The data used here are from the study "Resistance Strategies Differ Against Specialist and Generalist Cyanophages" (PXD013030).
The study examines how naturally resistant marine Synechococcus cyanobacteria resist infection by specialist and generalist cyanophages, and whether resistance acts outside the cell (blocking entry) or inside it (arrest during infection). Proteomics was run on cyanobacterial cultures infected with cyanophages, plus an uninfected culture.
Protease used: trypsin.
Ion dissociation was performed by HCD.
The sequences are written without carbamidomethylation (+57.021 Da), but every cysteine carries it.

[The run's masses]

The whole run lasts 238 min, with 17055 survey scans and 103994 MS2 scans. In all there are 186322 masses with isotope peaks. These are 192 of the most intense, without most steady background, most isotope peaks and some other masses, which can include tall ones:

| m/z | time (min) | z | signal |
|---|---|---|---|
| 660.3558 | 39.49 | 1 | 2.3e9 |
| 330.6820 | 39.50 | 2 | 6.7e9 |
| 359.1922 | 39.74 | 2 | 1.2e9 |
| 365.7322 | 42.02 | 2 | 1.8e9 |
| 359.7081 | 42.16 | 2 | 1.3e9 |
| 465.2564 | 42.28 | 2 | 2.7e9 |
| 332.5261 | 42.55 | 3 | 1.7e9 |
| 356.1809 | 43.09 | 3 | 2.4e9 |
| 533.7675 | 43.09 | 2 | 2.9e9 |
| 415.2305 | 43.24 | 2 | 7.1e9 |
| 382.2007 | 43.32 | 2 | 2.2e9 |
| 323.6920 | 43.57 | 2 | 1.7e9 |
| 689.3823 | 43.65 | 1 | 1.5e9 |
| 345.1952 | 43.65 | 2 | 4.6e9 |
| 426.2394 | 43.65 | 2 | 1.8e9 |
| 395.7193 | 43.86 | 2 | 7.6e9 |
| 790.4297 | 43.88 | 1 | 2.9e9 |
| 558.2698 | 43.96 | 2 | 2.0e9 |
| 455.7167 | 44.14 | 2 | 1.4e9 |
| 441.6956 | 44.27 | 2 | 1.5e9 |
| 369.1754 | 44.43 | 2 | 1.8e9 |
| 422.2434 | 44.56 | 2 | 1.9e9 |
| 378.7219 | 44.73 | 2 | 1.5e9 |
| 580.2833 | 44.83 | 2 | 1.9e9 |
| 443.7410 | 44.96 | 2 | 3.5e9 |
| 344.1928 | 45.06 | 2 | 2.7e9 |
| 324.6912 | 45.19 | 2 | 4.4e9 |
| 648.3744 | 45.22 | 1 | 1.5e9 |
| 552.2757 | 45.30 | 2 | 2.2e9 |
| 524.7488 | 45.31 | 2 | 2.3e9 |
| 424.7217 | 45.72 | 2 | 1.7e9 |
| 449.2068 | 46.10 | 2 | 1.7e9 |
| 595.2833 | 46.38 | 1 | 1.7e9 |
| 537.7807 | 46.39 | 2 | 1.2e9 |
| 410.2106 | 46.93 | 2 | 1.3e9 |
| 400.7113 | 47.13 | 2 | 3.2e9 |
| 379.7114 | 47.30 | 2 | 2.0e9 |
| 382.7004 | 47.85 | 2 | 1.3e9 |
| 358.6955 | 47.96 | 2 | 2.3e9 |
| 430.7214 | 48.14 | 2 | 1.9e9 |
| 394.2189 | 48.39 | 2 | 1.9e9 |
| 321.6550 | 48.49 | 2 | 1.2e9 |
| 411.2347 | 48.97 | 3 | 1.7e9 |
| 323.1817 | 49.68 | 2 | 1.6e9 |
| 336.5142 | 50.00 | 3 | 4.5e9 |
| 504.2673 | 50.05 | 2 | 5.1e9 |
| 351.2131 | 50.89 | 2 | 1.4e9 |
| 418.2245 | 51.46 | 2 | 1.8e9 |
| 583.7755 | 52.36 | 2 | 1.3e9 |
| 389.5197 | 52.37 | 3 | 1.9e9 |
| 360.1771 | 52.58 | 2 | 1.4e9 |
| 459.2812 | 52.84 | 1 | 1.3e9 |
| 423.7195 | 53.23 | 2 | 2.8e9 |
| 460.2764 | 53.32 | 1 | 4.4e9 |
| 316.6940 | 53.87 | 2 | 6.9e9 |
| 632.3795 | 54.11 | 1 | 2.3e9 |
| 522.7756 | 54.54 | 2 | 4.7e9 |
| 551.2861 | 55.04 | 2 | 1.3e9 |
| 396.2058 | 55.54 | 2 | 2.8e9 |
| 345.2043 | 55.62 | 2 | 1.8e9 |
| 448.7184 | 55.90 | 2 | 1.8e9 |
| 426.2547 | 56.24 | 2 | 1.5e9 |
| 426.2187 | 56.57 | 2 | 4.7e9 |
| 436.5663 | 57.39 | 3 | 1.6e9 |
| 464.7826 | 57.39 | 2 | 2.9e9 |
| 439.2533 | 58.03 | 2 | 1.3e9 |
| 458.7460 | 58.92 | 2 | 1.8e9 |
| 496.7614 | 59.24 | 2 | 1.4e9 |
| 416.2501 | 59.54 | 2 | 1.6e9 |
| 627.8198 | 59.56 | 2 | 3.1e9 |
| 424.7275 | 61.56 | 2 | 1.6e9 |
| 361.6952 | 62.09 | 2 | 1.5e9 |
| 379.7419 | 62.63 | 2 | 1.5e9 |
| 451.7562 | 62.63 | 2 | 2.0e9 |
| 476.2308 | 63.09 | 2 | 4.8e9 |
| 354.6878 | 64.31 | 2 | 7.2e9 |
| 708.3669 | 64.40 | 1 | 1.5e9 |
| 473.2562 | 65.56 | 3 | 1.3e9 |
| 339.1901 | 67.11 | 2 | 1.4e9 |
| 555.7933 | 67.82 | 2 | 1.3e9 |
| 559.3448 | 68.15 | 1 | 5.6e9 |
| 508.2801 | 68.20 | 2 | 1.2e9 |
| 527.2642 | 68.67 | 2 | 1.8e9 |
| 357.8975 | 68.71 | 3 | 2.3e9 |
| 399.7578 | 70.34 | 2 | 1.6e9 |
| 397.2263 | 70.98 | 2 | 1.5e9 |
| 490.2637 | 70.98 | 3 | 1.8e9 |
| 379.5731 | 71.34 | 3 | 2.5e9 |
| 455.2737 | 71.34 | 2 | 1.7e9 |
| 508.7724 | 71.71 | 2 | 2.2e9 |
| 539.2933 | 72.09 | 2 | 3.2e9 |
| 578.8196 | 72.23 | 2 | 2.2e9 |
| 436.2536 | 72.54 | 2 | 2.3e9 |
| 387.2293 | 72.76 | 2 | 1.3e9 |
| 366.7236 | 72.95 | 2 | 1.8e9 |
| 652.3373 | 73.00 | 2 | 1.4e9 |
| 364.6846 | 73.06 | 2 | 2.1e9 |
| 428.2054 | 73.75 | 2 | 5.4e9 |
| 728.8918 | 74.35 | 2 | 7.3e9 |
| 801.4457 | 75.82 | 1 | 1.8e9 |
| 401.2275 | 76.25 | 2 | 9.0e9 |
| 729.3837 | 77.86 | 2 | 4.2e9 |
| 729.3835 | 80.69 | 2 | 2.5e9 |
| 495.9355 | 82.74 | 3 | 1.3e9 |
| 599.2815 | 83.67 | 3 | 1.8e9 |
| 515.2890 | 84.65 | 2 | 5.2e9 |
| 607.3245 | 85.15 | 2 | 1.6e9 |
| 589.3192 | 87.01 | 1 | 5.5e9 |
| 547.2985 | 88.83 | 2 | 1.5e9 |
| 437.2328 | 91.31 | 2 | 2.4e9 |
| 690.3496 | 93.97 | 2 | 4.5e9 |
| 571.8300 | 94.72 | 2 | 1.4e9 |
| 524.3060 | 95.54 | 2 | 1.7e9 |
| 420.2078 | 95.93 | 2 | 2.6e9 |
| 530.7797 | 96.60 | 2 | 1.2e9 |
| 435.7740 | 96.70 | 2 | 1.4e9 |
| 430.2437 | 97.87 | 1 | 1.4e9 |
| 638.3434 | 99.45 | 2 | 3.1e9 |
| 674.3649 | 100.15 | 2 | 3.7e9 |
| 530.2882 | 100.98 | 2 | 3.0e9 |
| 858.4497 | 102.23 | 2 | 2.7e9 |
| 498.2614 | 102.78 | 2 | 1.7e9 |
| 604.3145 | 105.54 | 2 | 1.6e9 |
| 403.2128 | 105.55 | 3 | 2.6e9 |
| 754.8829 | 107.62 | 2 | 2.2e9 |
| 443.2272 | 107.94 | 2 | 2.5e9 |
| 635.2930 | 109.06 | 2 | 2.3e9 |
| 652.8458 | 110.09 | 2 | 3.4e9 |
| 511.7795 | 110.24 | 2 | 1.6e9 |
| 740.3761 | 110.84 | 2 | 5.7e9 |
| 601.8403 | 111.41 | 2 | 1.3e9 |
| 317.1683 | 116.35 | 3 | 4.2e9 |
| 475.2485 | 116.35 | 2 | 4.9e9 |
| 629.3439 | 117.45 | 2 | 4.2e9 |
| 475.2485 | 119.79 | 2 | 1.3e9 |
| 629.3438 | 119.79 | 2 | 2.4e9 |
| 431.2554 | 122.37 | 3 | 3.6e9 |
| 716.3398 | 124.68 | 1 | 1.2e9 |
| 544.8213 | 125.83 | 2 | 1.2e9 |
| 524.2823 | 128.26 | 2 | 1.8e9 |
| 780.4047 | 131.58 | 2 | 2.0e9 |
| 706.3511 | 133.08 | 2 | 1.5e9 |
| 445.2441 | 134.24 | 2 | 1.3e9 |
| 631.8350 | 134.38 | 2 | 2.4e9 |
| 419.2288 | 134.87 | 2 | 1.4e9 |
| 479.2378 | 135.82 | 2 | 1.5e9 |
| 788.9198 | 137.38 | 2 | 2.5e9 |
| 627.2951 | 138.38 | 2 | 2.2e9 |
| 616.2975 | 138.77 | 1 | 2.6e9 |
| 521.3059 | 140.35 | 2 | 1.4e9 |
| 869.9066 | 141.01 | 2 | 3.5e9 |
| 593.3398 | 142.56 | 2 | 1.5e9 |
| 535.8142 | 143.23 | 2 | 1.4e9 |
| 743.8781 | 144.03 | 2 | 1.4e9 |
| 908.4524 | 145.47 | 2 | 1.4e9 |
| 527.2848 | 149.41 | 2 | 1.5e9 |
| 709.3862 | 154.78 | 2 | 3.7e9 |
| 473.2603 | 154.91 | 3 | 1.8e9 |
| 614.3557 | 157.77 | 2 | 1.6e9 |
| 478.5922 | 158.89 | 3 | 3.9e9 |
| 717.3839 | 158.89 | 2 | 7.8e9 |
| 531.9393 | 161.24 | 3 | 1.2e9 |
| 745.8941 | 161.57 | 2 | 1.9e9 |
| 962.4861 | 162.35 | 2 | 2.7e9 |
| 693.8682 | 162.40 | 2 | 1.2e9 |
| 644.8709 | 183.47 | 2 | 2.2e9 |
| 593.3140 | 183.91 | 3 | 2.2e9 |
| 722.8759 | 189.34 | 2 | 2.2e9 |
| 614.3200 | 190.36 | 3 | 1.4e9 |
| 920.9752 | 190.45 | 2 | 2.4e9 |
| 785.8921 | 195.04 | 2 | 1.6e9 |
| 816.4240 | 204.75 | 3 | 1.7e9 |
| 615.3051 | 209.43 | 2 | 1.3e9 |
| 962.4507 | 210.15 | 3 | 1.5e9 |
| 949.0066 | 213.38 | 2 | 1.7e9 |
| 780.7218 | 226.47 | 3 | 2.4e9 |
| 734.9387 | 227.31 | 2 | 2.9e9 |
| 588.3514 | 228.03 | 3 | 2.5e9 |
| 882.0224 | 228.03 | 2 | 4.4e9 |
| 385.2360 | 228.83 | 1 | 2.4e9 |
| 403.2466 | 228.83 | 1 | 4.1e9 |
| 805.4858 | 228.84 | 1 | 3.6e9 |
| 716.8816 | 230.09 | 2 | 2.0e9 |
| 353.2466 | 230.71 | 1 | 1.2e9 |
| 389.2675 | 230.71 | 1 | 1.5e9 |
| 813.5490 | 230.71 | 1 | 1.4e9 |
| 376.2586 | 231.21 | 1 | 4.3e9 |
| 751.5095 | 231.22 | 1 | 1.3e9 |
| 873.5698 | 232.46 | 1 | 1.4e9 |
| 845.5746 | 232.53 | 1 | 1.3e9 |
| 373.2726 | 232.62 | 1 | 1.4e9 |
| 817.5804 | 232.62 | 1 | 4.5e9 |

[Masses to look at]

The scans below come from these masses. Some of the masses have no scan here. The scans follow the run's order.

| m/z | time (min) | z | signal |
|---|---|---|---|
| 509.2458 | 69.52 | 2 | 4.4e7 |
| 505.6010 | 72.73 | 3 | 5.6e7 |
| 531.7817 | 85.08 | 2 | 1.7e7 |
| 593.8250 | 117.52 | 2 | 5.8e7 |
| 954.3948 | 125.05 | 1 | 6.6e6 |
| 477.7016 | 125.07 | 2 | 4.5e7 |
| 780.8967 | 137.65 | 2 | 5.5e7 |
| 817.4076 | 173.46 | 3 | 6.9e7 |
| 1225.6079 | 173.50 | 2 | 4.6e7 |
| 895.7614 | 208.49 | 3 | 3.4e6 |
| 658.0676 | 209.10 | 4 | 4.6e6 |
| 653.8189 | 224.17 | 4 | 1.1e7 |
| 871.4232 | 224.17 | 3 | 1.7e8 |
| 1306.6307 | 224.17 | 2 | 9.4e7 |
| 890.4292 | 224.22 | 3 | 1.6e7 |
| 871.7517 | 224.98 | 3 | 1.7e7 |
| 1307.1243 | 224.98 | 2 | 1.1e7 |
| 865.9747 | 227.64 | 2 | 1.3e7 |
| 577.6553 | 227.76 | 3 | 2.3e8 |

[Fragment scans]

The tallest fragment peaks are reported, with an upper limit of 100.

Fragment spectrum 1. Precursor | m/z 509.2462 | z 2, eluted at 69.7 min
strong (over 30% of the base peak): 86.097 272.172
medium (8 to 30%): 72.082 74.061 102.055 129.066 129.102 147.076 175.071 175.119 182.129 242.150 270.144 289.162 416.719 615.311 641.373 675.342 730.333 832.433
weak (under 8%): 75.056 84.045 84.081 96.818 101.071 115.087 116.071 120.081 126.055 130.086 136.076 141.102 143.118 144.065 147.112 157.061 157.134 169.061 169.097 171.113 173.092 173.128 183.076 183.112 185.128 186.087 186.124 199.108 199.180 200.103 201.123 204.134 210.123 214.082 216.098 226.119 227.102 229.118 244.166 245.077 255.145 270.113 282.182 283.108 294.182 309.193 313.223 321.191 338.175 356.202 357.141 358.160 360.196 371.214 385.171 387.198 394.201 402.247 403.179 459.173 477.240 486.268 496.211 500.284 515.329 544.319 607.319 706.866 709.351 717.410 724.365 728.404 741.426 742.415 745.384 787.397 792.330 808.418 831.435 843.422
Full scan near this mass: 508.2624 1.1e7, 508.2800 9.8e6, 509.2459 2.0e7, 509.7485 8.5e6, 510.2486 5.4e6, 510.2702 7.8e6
Possible identities:
  SSLDEVDPR: confident, 99%
Interpreted peaks: 72.082: immonium V; 84.045: immonium E-H2O; 86.097: immonium L/I; 102.055: immonium E; 147.076: a2; 157.061: b2-H2O; 173.128: internal-SL-CO; 175.071: b2; 175.119: y1; 183.112: internal-SL-H2O; 201.123: internal-SL; 229.118: internal-LD; 245.077: internal-DE; 255.145: y2-NH3; 270.144: b3-H2O; 272.172: y2; 358.160: internal-LDE; 385.171: b4-H2O; 387.198: y3; 403.179: b4; 459.173: internal-DEVD; 486.268: y4; 615.311: y5; 730.333: y6; 843.422: y7

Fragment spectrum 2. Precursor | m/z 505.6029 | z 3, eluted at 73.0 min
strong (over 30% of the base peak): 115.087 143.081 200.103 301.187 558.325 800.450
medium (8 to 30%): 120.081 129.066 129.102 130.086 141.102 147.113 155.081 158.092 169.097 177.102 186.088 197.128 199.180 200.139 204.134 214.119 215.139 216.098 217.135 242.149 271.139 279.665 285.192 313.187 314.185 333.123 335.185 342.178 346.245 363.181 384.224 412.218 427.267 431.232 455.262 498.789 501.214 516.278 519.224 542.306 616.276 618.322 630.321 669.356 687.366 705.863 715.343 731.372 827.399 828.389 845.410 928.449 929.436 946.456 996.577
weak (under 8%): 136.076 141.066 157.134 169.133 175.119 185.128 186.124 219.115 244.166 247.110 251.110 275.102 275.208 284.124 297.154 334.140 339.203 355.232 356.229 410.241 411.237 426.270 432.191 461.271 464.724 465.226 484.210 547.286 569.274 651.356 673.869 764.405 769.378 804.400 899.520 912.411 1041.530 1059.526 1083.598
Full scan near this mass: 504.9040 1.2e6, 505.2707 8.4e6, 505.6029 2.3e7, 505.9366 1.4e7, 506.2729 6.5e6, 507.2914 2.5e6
Possible identities:
  NAM(+15.99)VSPVLEPDAKK: confident, 99%
Interpreted peaks: 129.102: y1-H2O; 130.086: y1-NH3; 147.113: y1; 158.092: a2; 186.088: b2; 275.208: y2; 279.665: y5²⁺; 284.124: internal-PDA; 333.123: b3; 334.140: internal-M(+15.99)VS; 335.185: y6-H2O²⁺; 346.245: y3; 412.218: internal-PDAK; 432.191: b4; 461.271: y4; 498.789: y9²⁺; 501.214: b5-H2O; 519.224: b5; 542.306: y10²⁺; 558.325: y5; 616.276: b6; 669.356: y6-H2O; 687.366: y6; 715.343: b7; 800.450: y7; 899.520: y8; 996.577: y9; 1083.598: y10

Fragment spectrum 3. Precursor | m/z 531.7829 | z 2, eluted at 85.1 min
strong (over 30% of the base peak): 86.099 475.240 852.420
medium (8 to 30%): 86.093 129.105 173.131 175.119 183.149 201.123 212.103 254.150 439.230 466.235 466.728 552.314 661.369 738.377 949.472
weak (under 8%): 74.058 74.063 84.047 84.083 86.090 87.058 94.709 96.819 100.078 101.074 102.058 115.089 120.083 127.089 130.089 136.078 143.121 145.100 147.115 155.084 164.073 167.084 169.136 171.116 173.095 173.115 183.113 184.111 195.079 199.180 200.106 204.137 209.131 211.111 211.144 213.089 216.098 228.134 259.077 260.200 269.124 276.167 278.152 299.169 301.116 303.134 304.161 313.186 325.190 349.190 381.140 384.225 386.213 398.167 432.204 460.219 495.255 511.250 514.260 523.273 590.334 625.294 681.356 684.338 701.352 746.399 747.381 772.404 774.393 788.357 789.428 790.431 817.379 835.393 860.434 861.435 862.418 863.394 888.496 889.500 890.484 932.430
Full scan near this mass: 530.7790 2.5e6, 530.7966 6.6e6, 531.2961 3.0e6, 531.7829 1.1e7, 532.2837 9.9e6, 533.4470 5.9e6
Possible identities:
  IPNGELYTR: confident, 99%
Interpreted peaks: 175.119: y1; 183.149: a2; 211.144: b2; 212.103: internal-PN; 269.124: internal-PNG; 276.167: y2; 301.116: internal-NGE; 325.190: b3; 398.167: internal-PNGE; 439.230: y3; 466.235: y8-H2O²⁺; 466.728: y8-NH3²⁺; 475.240: y8²⁺; 511.250: b5; 523.273: precursor-NH3²⁺; 552.314: y4; 681.356: y5; 738.377: y6; 835.393: y7-NH3; 852.420: y7; 949.472: y8

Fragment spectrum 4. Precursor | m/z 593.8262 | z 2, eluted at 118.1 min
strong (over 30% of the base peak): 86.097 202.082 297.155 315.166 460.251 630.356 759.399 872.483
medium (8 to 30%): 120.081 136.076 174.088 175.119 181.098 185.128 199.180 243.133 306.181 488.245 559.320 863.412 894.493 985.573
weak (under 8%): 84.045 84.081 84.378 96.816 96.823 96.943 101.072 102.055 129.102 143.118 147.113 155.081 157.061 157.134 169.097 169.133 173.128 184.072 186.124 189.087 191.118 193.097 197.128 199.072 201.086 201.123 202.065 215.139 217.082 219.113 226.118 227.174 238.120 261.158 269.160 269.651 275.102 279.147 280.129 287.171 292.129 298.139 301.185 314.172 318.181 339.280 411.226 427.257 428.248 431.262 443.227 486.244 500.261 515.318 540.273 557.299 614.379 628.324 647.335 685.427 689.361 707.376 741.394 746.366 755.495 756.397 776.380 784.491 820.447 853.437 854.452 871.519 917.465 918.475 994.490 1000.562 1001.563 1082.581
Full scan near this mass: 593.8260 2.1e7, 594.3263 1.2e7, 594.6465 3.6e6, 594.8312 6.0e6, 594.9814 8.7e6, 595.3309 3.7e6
Possible identities:
  NSILEAVPTSR: confident, 99%
Interpreted peaks: 84.045: immonium E-H2O; 86.097: immonium L/I; 102.055: immonium E; 169.133: internal-VP-CO; 173.128: internal-SI-CO; 174.088: a2; 175.119: y1; 184.072: b2-H2O; 189.087: internal-TS; 197.128: internal-VP; 199.180: internal-IL-CO; 201.086: internal-EA; 201.123: internal-SI; 202.082: b2; 215.139: internal-LE-CO; 227.174: internal-IL; 243.133: internal-LE; 287.171: a3; 297.155: b3-H2O; 298.139: b3-NH3; 314.172: internal-LEA; 315.166: b3; 411.226: b4-NH3; 427.257: internal-ILEA; 428.248: b4; 443.227: y4-NH3; 460.251: y4; 559.320: y5; 628.324: b6; 630.356: y6; 741.394: y7-H2O; 759.399: y7; 872.483: y8; 985.573: y9

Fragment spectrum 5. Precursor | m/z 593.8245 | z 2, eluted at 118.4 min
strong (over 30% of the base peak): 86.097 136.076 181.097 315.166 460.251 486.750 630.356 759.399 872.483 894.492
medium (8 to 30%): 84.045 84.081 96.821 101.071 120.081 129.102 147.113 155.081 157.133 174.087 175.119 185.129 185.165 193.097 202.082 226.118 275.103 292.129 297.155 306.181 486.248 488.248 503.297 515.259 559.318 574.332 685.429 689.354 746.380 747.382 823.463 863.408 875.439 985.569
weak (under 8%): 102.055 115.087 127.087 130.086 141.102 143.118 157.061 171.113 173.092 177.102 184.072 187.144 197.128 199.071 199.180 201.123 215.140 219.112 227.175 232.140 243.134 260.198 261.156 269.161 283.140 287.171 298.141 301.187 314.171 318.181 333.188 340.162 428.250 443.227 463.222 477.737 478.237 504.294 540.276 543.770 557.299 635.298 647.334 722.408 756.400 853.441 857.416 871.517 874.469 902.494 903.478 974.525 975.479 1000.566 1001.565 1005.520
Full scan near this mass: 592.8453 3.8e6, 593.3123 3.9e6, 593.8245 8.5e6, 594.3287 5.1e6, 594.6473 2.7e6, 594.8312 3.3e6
The same precursor as scan 4 and at about the same time. Recurring here: scan 4's b4, y1, y4, y5, y6, y7, y8 and y9.
Possible identities:
  NSILEAVPTSR: confident, 99%
Interpreted peaks: 84.045: immonium E-H2O; 86.097: immonium L/I; 102.055: immonium E; 174.087: a2; 175.119: y1; 184.072: b2-H2O; 202.082: b2; 287.171: a3; 297.155: b3-H2O; 298.141: b3-NH3; 314.171: internal-LEA; 315.166: b3; 428.250: b4; 443.227: y4-NH3; 460.251: y4; 559.318: y5; 630.356: y6; 759.399: y7; 872.483: y8; 985.569: y9

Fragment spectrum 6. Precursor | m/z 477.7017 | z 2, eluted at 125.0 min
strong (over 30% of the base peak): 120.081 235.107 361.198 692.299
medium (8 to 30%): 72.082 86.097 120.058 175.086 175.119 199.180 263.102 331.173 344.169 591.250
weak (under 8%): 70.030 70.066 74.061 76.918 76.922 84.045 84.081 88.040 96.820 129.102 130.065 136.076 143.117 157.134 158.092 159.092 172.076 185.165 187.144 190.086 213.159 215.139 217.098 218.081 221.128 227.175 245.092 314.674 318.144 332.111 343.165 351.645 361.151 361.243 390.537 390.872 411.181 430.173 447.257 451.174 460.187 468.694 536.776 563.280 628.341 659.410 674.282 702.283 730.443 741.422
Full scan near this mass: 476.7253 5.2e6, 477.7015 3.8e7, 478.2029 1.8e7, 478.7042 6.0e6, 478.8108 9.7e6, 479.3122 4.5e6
Possible identities:
  DFTDDWR: probable, 90%
Interpreted peaks: 74.061: immonium T; 88.040: a1; 120.081: immonium F; 158.092: y1-NH3; 159.092: immonium W; 175.119: y1; 235.107: a2; 245.092: b2-H2O; 263.102: b2; 332.111: internal-TDD; 344.169: y2-NH3; 361.198: y2; 411.181: y6-H2O²⁺; 468.694: precursor-H2O²⁺; 591.250: y4; 674.282: y5-H2O; 692.299: y5

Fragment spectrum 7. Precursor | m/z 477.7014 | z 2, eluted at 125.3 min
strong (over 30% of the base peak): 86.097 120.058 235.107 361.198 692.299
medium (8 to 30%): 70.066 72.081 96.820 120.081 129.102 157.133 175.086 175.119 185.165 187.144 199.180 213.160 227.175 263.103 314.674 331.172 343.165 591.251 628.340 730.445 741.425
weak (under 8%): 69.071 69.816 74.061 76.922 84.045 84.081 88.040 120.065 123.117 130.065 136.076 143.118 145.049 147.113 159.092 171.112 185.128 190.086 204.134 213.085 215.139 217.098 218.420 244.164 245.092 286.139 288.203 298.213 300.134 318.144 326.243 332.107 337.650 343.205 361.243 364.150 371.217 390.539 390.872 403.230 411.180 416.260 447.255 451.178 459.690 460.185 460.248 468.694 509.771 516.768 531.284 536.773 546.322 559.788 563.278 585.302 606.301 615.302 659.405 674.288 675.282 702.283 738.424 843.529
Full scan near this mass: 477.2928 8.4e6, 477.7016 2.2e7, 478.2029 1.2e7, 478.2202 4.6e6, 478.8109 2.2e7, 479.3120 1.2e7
The same precursor as scan 6 and at about the same time. Recurring here: scan 6's b2, y1, y2, y4 and y5.
Possible identities:
  DFTDDWR: probable, 85%
Interpreted peaks: 74.061: immonium T; 88.040: a1; 120.081: immonium F; 159.092: immonium W; 175.119: y1; 235.107: a2; 245.092: b2-H2O; 263.103: b2; 332.107: internal-TDD; 337.650: y5-H2O²⁺; 361.198: y2; 364.150: b3; 411.180: y6-H2O²⁺; 468.694: precursor-H2O²⁺; 591.251: y4; 674.288: y5-H2O; 692.299: y5

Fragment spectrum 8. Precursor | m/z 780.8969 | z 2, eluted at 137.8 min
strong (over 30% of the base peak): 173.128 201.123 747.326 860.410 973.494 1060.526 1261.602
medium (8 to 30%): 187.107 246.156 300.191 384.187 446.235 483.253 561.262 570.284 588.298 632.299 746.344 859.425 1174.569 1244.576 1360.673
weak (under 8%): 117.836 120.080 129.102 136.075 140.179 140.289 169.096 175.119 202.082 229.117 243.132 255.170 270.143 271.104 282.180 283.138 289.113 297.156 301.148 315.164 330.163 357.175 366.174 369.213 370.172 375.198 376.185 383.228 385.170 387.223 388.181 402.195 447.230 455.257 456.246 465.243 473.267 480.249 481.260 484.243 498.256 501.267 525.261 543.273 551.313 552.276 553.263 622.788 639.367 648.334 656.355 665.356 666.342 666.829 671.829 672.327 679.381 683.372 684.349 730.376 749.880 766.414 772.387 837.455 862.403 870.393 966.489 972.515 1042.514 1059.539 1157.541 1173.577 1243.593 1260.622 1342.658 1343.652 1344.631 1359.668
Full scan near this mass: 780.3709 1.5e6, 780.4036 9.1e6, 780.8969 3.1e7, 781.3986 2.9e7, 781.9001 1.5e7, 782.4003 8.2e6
Possible identities: unassigned

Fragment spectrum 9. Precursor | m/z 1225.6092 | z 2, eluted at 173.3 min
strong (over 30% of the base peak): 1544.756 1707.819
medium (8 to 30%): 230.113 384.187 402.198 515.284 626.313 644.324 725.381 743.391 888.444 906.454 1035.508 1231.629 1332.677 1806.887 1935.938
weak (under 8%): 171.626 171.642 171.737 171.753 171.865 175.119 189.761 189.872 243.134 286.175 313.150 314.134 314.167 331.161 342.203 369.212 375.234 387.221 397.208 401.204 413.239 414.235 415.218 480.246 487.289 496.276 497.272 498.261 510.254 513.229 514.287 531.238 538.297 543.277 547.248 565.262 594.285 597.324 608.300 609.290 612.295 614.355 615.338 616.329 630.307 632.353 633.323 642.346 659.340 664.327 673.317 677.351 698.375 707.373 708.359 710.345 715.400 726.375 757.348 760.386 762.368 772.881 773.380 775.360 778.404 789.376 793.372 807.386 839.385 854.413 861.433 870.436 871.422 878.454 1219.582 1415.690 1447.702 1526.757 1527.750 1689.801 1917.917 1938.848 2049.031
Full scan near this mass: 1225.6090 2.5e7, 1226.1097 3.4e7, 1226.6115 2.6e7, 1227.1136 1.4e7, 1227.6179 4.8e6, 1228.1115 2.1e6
Possible identities:
  TQTAIEVYPDTPVPVEGDYSLR: confident, 99%
Interpreted peaks: 175.119: y1; 230.113: b2; 243.134: internal-IE; 286.175: internal-TAI; 313.150: b3-H2O; 314.134: b3-NH3; 331.161: b3; 342.203: internal-IEV; 375.234: y3; 384.187: b4-H2O; 402.198: b4; 413.239: internal-AIEV; 414.235: internal-QTAI; 415.218: internal-TAIE; 487.289: a5; 497.272: b5-H2O; 510.254: internal-PDTPV; 515.284: b5; 538.297: y4; 616.329: a6; 626.313: b6-H2O; 644.324: b6; 710.345: y6; 715.400: a7; 725.381: b7-H2O; 743.391: b7; 772.881: y14²⁺; 773.380: y14²⁺ isotope; 839.385: y7; 854.413: y15²⁺; 878.454: a8; 888.444: b8-H2O; 906.454: b8; 1035.508: y9; 1219.582: b11; 1231.629: y11; 1332.677: y12; 1415.690: b13; 1447.702: y13; 1526.757: y14-H2O; 1527.750: y14-H2O isotope; 1544.756: y14; 1689.801: y15-H2O; 1707.819: y15; 1806.887: y16; 1917.917: y17-H2O; 1935.938: y17

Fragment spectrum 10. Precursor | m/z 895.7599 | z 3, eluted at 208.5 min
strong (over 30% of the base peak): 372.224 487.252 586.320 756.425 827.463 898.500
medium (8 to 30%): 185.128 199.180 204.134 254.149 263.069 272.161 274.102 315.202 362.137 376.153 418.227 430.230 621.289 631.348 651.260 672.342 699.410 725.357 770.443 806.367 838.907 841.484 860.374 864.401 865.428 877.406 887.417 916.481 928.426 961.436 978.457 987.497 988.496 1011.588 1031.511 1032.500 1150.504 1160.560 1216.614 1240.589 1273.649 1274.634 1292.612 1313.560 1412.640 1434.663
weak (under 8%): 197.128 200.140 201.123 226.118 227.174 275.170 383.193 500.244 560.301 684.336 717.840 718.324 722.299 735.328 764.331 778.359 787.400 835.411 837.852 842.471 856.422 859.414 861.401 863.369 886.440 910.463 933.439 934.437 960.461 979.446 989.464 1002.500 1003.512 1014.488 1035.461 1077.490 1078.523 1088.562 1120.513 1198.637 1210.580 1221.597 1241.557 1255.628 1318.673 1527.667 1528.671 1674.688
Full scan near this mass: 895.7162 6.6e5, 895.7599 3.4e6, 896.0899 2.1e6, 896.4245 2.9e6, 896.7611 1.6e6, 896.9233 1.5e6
Possible identities: unknown

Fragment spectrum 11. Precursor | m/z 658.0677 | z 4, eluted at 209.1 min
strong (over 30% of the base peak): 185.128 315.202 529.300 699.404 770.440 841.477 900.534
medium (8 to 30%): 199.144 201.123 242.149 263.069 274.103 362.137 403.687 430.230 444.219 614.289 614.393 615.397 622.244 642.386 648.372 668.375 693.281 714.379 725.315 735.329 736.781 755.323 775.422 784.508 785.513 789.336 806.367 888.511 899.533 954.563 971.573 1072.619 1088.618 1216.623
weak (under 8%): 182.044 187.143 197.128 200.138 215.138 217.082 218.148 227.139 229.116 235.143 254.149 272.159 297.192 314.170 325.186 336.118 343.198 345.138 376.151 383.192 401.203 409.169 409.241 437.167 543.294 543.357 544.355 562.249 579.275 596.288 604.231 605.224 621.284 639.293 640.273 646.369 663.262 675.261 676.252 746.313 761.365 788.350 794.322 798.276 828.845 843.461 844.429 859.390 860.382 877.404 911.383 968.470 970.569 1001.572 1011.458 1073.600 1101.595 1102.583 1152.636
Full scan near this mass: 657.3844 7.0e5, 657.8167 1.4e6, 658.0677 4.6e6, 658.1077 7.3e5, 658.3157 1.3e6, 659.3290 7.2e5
Possible identities:
  AISEGYNAATGDYVDM(+15.99)LAAGIVDPAK with an M+1 precursor: confident, 99%
Interpreted peaks: 185.128: b2; 200.138: y2-H2O; 201.123: y2-NH3; 217.082: internal-SE; 218.148: y2; 242.149: internal-AGI; 254.149: b3-H2O; 263.069: internal-DM(+15.99); 272.159: b3; 274.103: internal-SEG; 297.192: y3-H2O; 315.202: y3; 336.118: internal-GDY; 345.138: internal-ATGD; 362.137: internal-VDM(+15.99); 376.151: internal-DM(+15.99)L; 383.192: b4-H2O; 401.203: b4; 430.230: y4; 437.167: internal-SEGY; 529.300: y5; 621.284: b6; 642.386: y6; 699.404: y7; 735.329: b7; 770.440: y8; 788.350: b8-H2O; 789.336: b8-NH3; 806.367: b8; 841.477: y9; 859.390: b9-H2O; 860.382: b9-NH3; 877.404: b9; 954.563: y10; 1101.595: y11; 1216.623: y12

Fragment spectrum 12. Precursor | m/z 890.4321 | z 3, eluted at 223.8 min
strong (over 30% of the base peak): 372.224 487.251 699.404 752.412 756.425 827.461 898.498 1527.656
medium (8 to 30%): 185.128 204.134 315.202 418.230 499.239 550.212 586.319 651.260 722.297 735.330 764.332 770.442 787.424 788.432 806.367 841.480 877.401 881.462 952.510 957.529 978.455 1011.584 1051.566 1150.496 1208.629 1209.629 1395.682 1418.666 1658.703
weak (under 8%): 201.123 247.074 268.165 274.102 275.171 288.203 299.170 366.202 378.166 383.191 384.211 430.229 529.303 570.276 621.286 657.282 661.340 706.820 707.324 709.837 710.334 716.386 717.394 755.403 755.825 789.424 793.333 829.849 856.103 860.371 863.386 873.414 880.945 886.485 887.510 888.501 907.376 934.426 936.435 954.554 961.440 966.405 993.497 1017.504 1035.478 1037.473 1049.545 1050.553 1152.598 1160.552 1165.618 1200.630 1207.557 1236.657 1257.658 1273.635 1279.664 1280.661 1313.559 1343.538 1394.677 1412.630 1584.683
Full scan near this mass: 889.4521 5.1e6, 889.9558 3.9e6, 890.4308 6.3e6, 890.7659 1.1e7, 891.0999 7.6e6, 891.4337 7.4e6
Possible identities: no peptide assigned

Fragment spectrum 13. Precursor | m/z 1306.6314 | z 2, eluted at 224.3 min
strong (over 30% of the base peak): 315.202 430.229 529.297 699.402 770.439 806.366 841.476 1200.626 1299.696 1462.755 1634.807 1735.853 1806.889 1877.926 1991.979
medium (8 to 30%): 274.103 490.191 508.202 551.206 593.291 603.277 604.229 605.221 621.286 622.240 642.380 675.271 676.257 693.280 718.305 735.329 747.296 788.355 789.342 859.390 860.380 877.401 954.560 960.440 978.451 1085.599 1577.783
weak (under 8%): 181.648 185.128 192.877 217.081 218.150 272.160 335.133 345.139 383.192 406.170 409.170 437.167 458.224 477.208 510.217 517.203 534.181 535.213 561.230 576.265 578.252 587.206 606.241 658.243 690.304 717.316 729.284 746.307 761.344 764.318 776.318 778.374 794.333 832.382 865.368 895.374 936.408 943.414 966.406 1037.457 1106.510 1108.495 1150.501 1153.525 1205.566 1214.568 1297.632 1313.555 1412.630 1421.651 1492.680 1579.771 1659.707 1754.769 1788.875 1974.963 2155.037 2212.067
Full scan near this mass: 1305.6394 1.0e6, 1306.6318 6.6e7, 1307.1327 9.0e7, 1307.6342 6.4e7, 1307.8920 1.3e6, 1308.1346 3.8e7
Possible identities:
  AISEGYNAATGDYVDMLAAGIVDPAK: confident, 99%
Interpreted peaks: 185.128: b2; 217.081: internal-SE; 218.150: y2; 272.160: b3; 274.103: internal-SEG; 315.202: y3; 335.133: internal-GYN; 345.139: internal-ATGD; 383.192: b4-H2O; 406.170: internal-GYNA; 430.229: y4; 437.167: internal-SEGY; 458.224: b5; 529.297: y5; 593.291: a6; 603.277: b6-H2O; 621.286: b6; 642.380: y6; 699.402: y7; 717.316: b7-H2O; 718.305: b7-NH3; 735.329: b7; 770.439: y8; 778.374: a8; 788.355: b8-H2O; 789.342: b8-NH3; 806.366: b8; 841.476: y9; 859.390: b9-H2O; 860.380: b9-NH3; 877.401: b9; 954.560: y10; 960.440: b10-H2O; 978.451: b10; 1085.599: y11; 1150.501: b12; 1200.626: y12; 1205.566: y24-H2O²⁺; 1214.568: y24²⁺; 1297.632: precursor-H2O²⁺; 1299.696: y13; 1313.555: b13; 1412.630: b14; 1462.755: y14; 1577.783: y15; 1634.807: y16; 1735.853: y17; 1754.769: b17-NH3; 1788.875: y18-H2O; 1806.889: y18; 1877.926: y19; 1991.979: y20; 2155.037: y21; 2212.067: y22

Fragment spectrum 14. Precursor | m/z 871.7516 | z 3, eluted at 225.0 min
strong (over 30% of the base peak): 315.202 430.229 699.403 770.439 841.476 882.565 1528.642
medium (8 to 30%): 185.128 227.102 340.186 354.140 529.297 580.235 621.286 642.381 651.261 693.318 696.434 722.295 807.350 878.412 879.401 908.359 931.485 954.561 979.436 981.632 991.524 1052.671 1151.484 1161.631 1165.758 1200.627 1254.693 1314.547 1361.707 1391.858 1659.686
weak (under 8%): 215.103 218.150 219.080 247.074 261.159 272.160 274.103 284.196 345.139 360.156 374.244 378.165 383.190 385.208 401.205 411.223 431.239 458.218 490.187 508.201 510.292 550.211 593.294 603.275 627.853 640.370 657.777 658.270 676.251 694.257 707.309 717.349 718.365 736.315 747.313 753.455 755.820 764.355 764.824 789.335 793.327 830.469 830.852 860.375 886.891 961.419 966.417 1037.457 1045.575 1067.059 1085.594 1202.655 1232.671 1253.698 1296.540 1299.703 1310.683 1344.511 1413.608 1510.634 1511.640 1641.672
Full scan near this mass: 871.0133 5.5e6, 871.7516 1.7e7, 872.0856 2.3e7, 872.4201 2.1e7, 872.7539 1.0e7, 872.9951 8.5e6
Relative to scan 13, the neutral mass is about 0.98 Da heavier. The peaks in common include that scan's y6, y7, y8, y9, y10, y11, y12 and y13. Shifted by that mass: that scan's b7 to 736.315, b8 to 807.350, b10 to 979.436, b12 to 1151.484, b13 to 1314.547.
Possible identities:
  AISEGYN(+0.98)AATGDYVDMLAAGIVDPAK: confident, 99%
Interpreted peaks: 185.128: b2; 215.103: internal-VD; 218.150: y2; 219.080: internal-DM-CO; 247.074: internal-DM; 272.160: b3; 274.103: internal-SEG; 315.202: y3; 345.139: internal-ATGD; 360.156: internal-DML; 378.165: internal-DYV; 383.190: b4-H2O; 385.208: internal-GIVD; 401.205: b4; 430.229: y4; 529.297: y5; 593.294: a6; 603.275: b6-H2O; 621.286: b6; 642.381: y6; 699.403: y7; 736.315: b7; 770.439: y8; 789.335: b8-H2O; 807.350: b8; 841.476: y9; 860.375: b9-H2O; 954.561: y10; 961.419: b10-H2O; 979.436: b10; 1085.594: y11; 1151.484: b12; 1200.627: y12; 1296.540: b13-H2O; 1299.703: y13; 1314.547: b13; 1413.608: b14; 1510.634: b15-H2O; 1511.640: b15-H2O isotope; 1528.642: b15; 1641.672: b16-H2O; 1659.686: b16

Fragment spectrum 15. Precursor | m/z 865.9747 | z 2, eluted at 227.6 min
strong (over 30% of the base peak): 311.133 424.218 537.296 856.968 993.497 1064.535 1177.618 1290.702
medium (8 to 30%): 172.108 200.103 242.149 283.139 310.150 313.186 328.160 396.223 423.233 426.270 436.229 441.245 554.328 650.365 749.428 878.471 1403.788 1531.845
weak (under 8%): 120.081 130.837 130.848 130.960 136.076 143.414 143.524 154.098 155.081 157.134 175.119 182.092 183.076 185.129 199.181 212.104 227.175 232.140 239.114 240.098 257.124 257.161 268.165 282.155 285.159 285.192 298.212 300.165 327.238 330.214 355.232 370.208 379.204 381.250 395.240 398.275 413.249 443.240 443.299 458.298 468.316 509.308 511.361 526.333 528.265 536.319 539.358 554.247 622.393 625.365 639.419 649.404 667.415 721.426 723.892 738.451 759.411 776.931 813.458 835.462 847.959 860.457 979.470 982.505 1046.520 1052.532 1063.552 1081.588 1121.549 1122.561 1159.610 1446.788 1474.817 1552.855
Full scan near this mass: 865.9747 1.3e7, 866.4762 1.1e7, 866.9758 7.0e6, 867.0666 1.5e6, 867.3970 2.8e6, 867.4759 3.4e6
Possible identities:
  QAGALLIADEVLTGFGR: confident, 99%
Interpreted peaks: 120.081: immonium F; 157.134: internal-AL-CO; 172.108: a2; 175.119: y1; 182.092: b2-H2O; 183.076: b2-NH3; 185.129: internal-AL; 199.181: internal-LL-CO; 200.103: b2; 227.175: internal-LL; 232.140: y2; 239.114: b3-H2O; 240.098: b3-NH3; 242.149: internal-GAL; 257.124: b3; 298.212: internal-ALL; 300.165: a4; 310.150: b4-H2O; 311.133: b4-NH3; 313.186: internal-AGAL; 328.160: b4; 355.232: internal-GALL; 379.204: y3; 413.249: a5; 423.233: b5-H2O; 424.218: b5-NH3; 436.229: y4; 441.245: b5; 526.333: a6; 536.319: b6-H2O; 554.328: b6; 639.419: a7; 649.404: b7-H2O; 650.365: y6; 667.415: b7; 721.426: b8-NH3; 738.451: b8; 749.428: y7; 835.462: b9-H2O; 856.968: precursor-H2O²⁺; 860.457: y8-H2O; 878.471: y8; 993.497: y9; 1046.520: y10-H2O; 1064.535: y10; 1081.588: b11; 1159.610: y11-H2O; 1177.618: y11; 1290.702: y12; 1403.788: y13; 1474.817: y14; 1531.845: y15

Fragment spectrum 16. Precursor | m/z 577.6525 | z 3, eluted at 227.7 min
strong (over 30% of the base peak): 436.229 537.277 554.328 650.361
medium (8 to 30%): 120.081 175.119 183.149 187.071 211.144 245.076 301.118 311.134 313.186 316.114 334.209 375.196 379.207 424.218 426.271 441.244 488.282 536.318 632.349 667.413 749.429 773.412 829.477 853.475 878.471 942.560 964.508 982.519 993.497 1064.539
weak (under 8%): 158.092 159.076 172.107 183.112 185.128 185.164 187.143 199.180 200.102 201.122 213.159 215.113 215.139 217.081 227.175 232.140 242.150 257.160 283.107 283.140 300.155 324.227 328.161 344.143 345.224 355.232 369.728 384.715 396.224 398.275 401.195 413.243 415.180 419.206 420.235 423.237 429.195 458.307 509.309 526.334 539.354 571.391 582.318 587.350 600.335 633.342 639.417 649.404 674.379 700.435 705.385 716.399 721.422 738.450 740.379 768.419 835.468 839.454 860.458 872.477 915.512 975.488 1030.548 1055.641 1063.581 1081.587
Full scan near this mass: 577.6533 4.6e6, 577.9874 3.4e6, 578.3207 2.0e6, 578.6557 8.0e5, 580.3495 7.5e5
The same neutral mass as scan 15, in a different charge state and at about the same time. Recurring here: scan 15's y2, y3, y4, y6, y7, y8, y9 and y10.
Possible identities:
  QAGALLIADEVLTGFGR: confident, 99%
Interpreted peaks: 120.081: immonium F; 158.092: y1-NH3; 159.076: internal-TG; 172.107: a2; 175.119: y1; 185.128: internal-AL; 185.164: internal-VL-CO; 187.071: internal-AD; 199.180: internal-LL-CO; 200.102: b2; 213.159: internal-VL; 215.113: y2-NH3; 217.081: internal-DE-CO; 227.175: internal-LL; 232.140: y2; 242.150: internal-GAL; 245.076: internal-DE; 300.155: internal-IAD; 311.134: b4-NH3; 313.186: internal-AGAL; 316.114: internal-ADE; 328.161: b4; 344.143: internal-DEV; 355.232: internal-GALL; 379.207: y3; 415.180: internal-ADEV; 419.206: y4-NH3; 423.237: b5-H2O; 424.218: b5-NH3; 429.195: internal-IADE; 436.229: y4; 441.244: b5; 526.334: a6; 536.318: b6-H2O; 537.277: y5; 554.328: b6; 632.349: y6-H2O; 639.417: a7; 649.404: b7-H2O; 650.361: y6; 667.413: b7; 721.422: b8-NH3; 738.450: b8; 749.429: y7; 835.468: b9-H2O; 853.475: b9; 860.458: y8-H2O; 878.471: y8; 964.508: b10-H2O; 975.488: y9-H2O; 982.519: b10; 993.497: y9; 1063.581: b11-H2O; 1064.539: y10; 1081.587: b11
Looks chimeric with: LTASQVVSAVGEVLAER, charge 3, m/z 576.99; its peaks: 215.139: b2; 375.196: y3; 488.282: y4; 587.350: y5; 600.335: b6; 773.412: y7; 872.477: y8; 1030.548: y10

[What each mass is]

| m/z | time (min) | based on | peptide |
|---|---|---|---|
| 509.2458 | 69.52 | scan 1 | SSLDEVDPR |
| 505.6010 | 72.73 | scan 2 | NAM(+15.99)VSPVLEPDAKK |
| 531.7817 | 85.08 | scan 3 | IPNGELYTR |
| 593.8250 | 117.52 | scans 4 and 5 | NSILEAVPTSR |
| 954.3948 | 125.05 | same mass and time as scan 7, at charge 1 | DFTDDWR |
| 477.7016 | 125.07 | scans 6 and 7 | DFTDDWR |
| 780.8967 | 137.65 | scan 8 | unknown |
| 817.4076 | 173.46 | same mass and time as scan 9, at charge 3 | TQTAIEVYPDTPVPVEGDYSLR |
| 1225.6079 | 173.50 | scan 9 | TQTAIEVYPDTPVPVEGDYSLR |
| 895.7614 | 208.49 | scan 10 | unknown |
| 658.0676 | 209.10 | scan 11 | AISEGYNAATGDYVDM(+15.99)LAAGIVDPAK with an M+1 precursor |
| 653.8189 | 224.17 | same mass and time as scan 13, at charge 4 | AISEGYNAATGDYVDMLAAGIVDPAK |
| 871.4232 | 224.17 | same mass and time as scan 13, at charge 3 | AISEGYNAATGDYVDMLAAGIVDPAK |
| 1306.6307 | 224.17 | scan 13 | AISEGYNAATGDYVDMLAAGIVDPAK |
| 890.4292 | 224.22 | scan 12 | unknown |
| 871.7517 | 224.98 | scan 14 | AISEGYN(+0.98)AATGDYVDMLAAGIVDPAK |
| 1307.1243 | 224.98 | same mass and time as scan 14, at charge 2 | AISEGYN(+0.98)AATGDYVDMLAAGIVDPAK |
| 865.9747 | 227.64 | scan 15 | QAGALLIADEVLTGFGR |
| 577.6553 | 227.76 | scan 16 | QAGALLIADEVLTGFGR |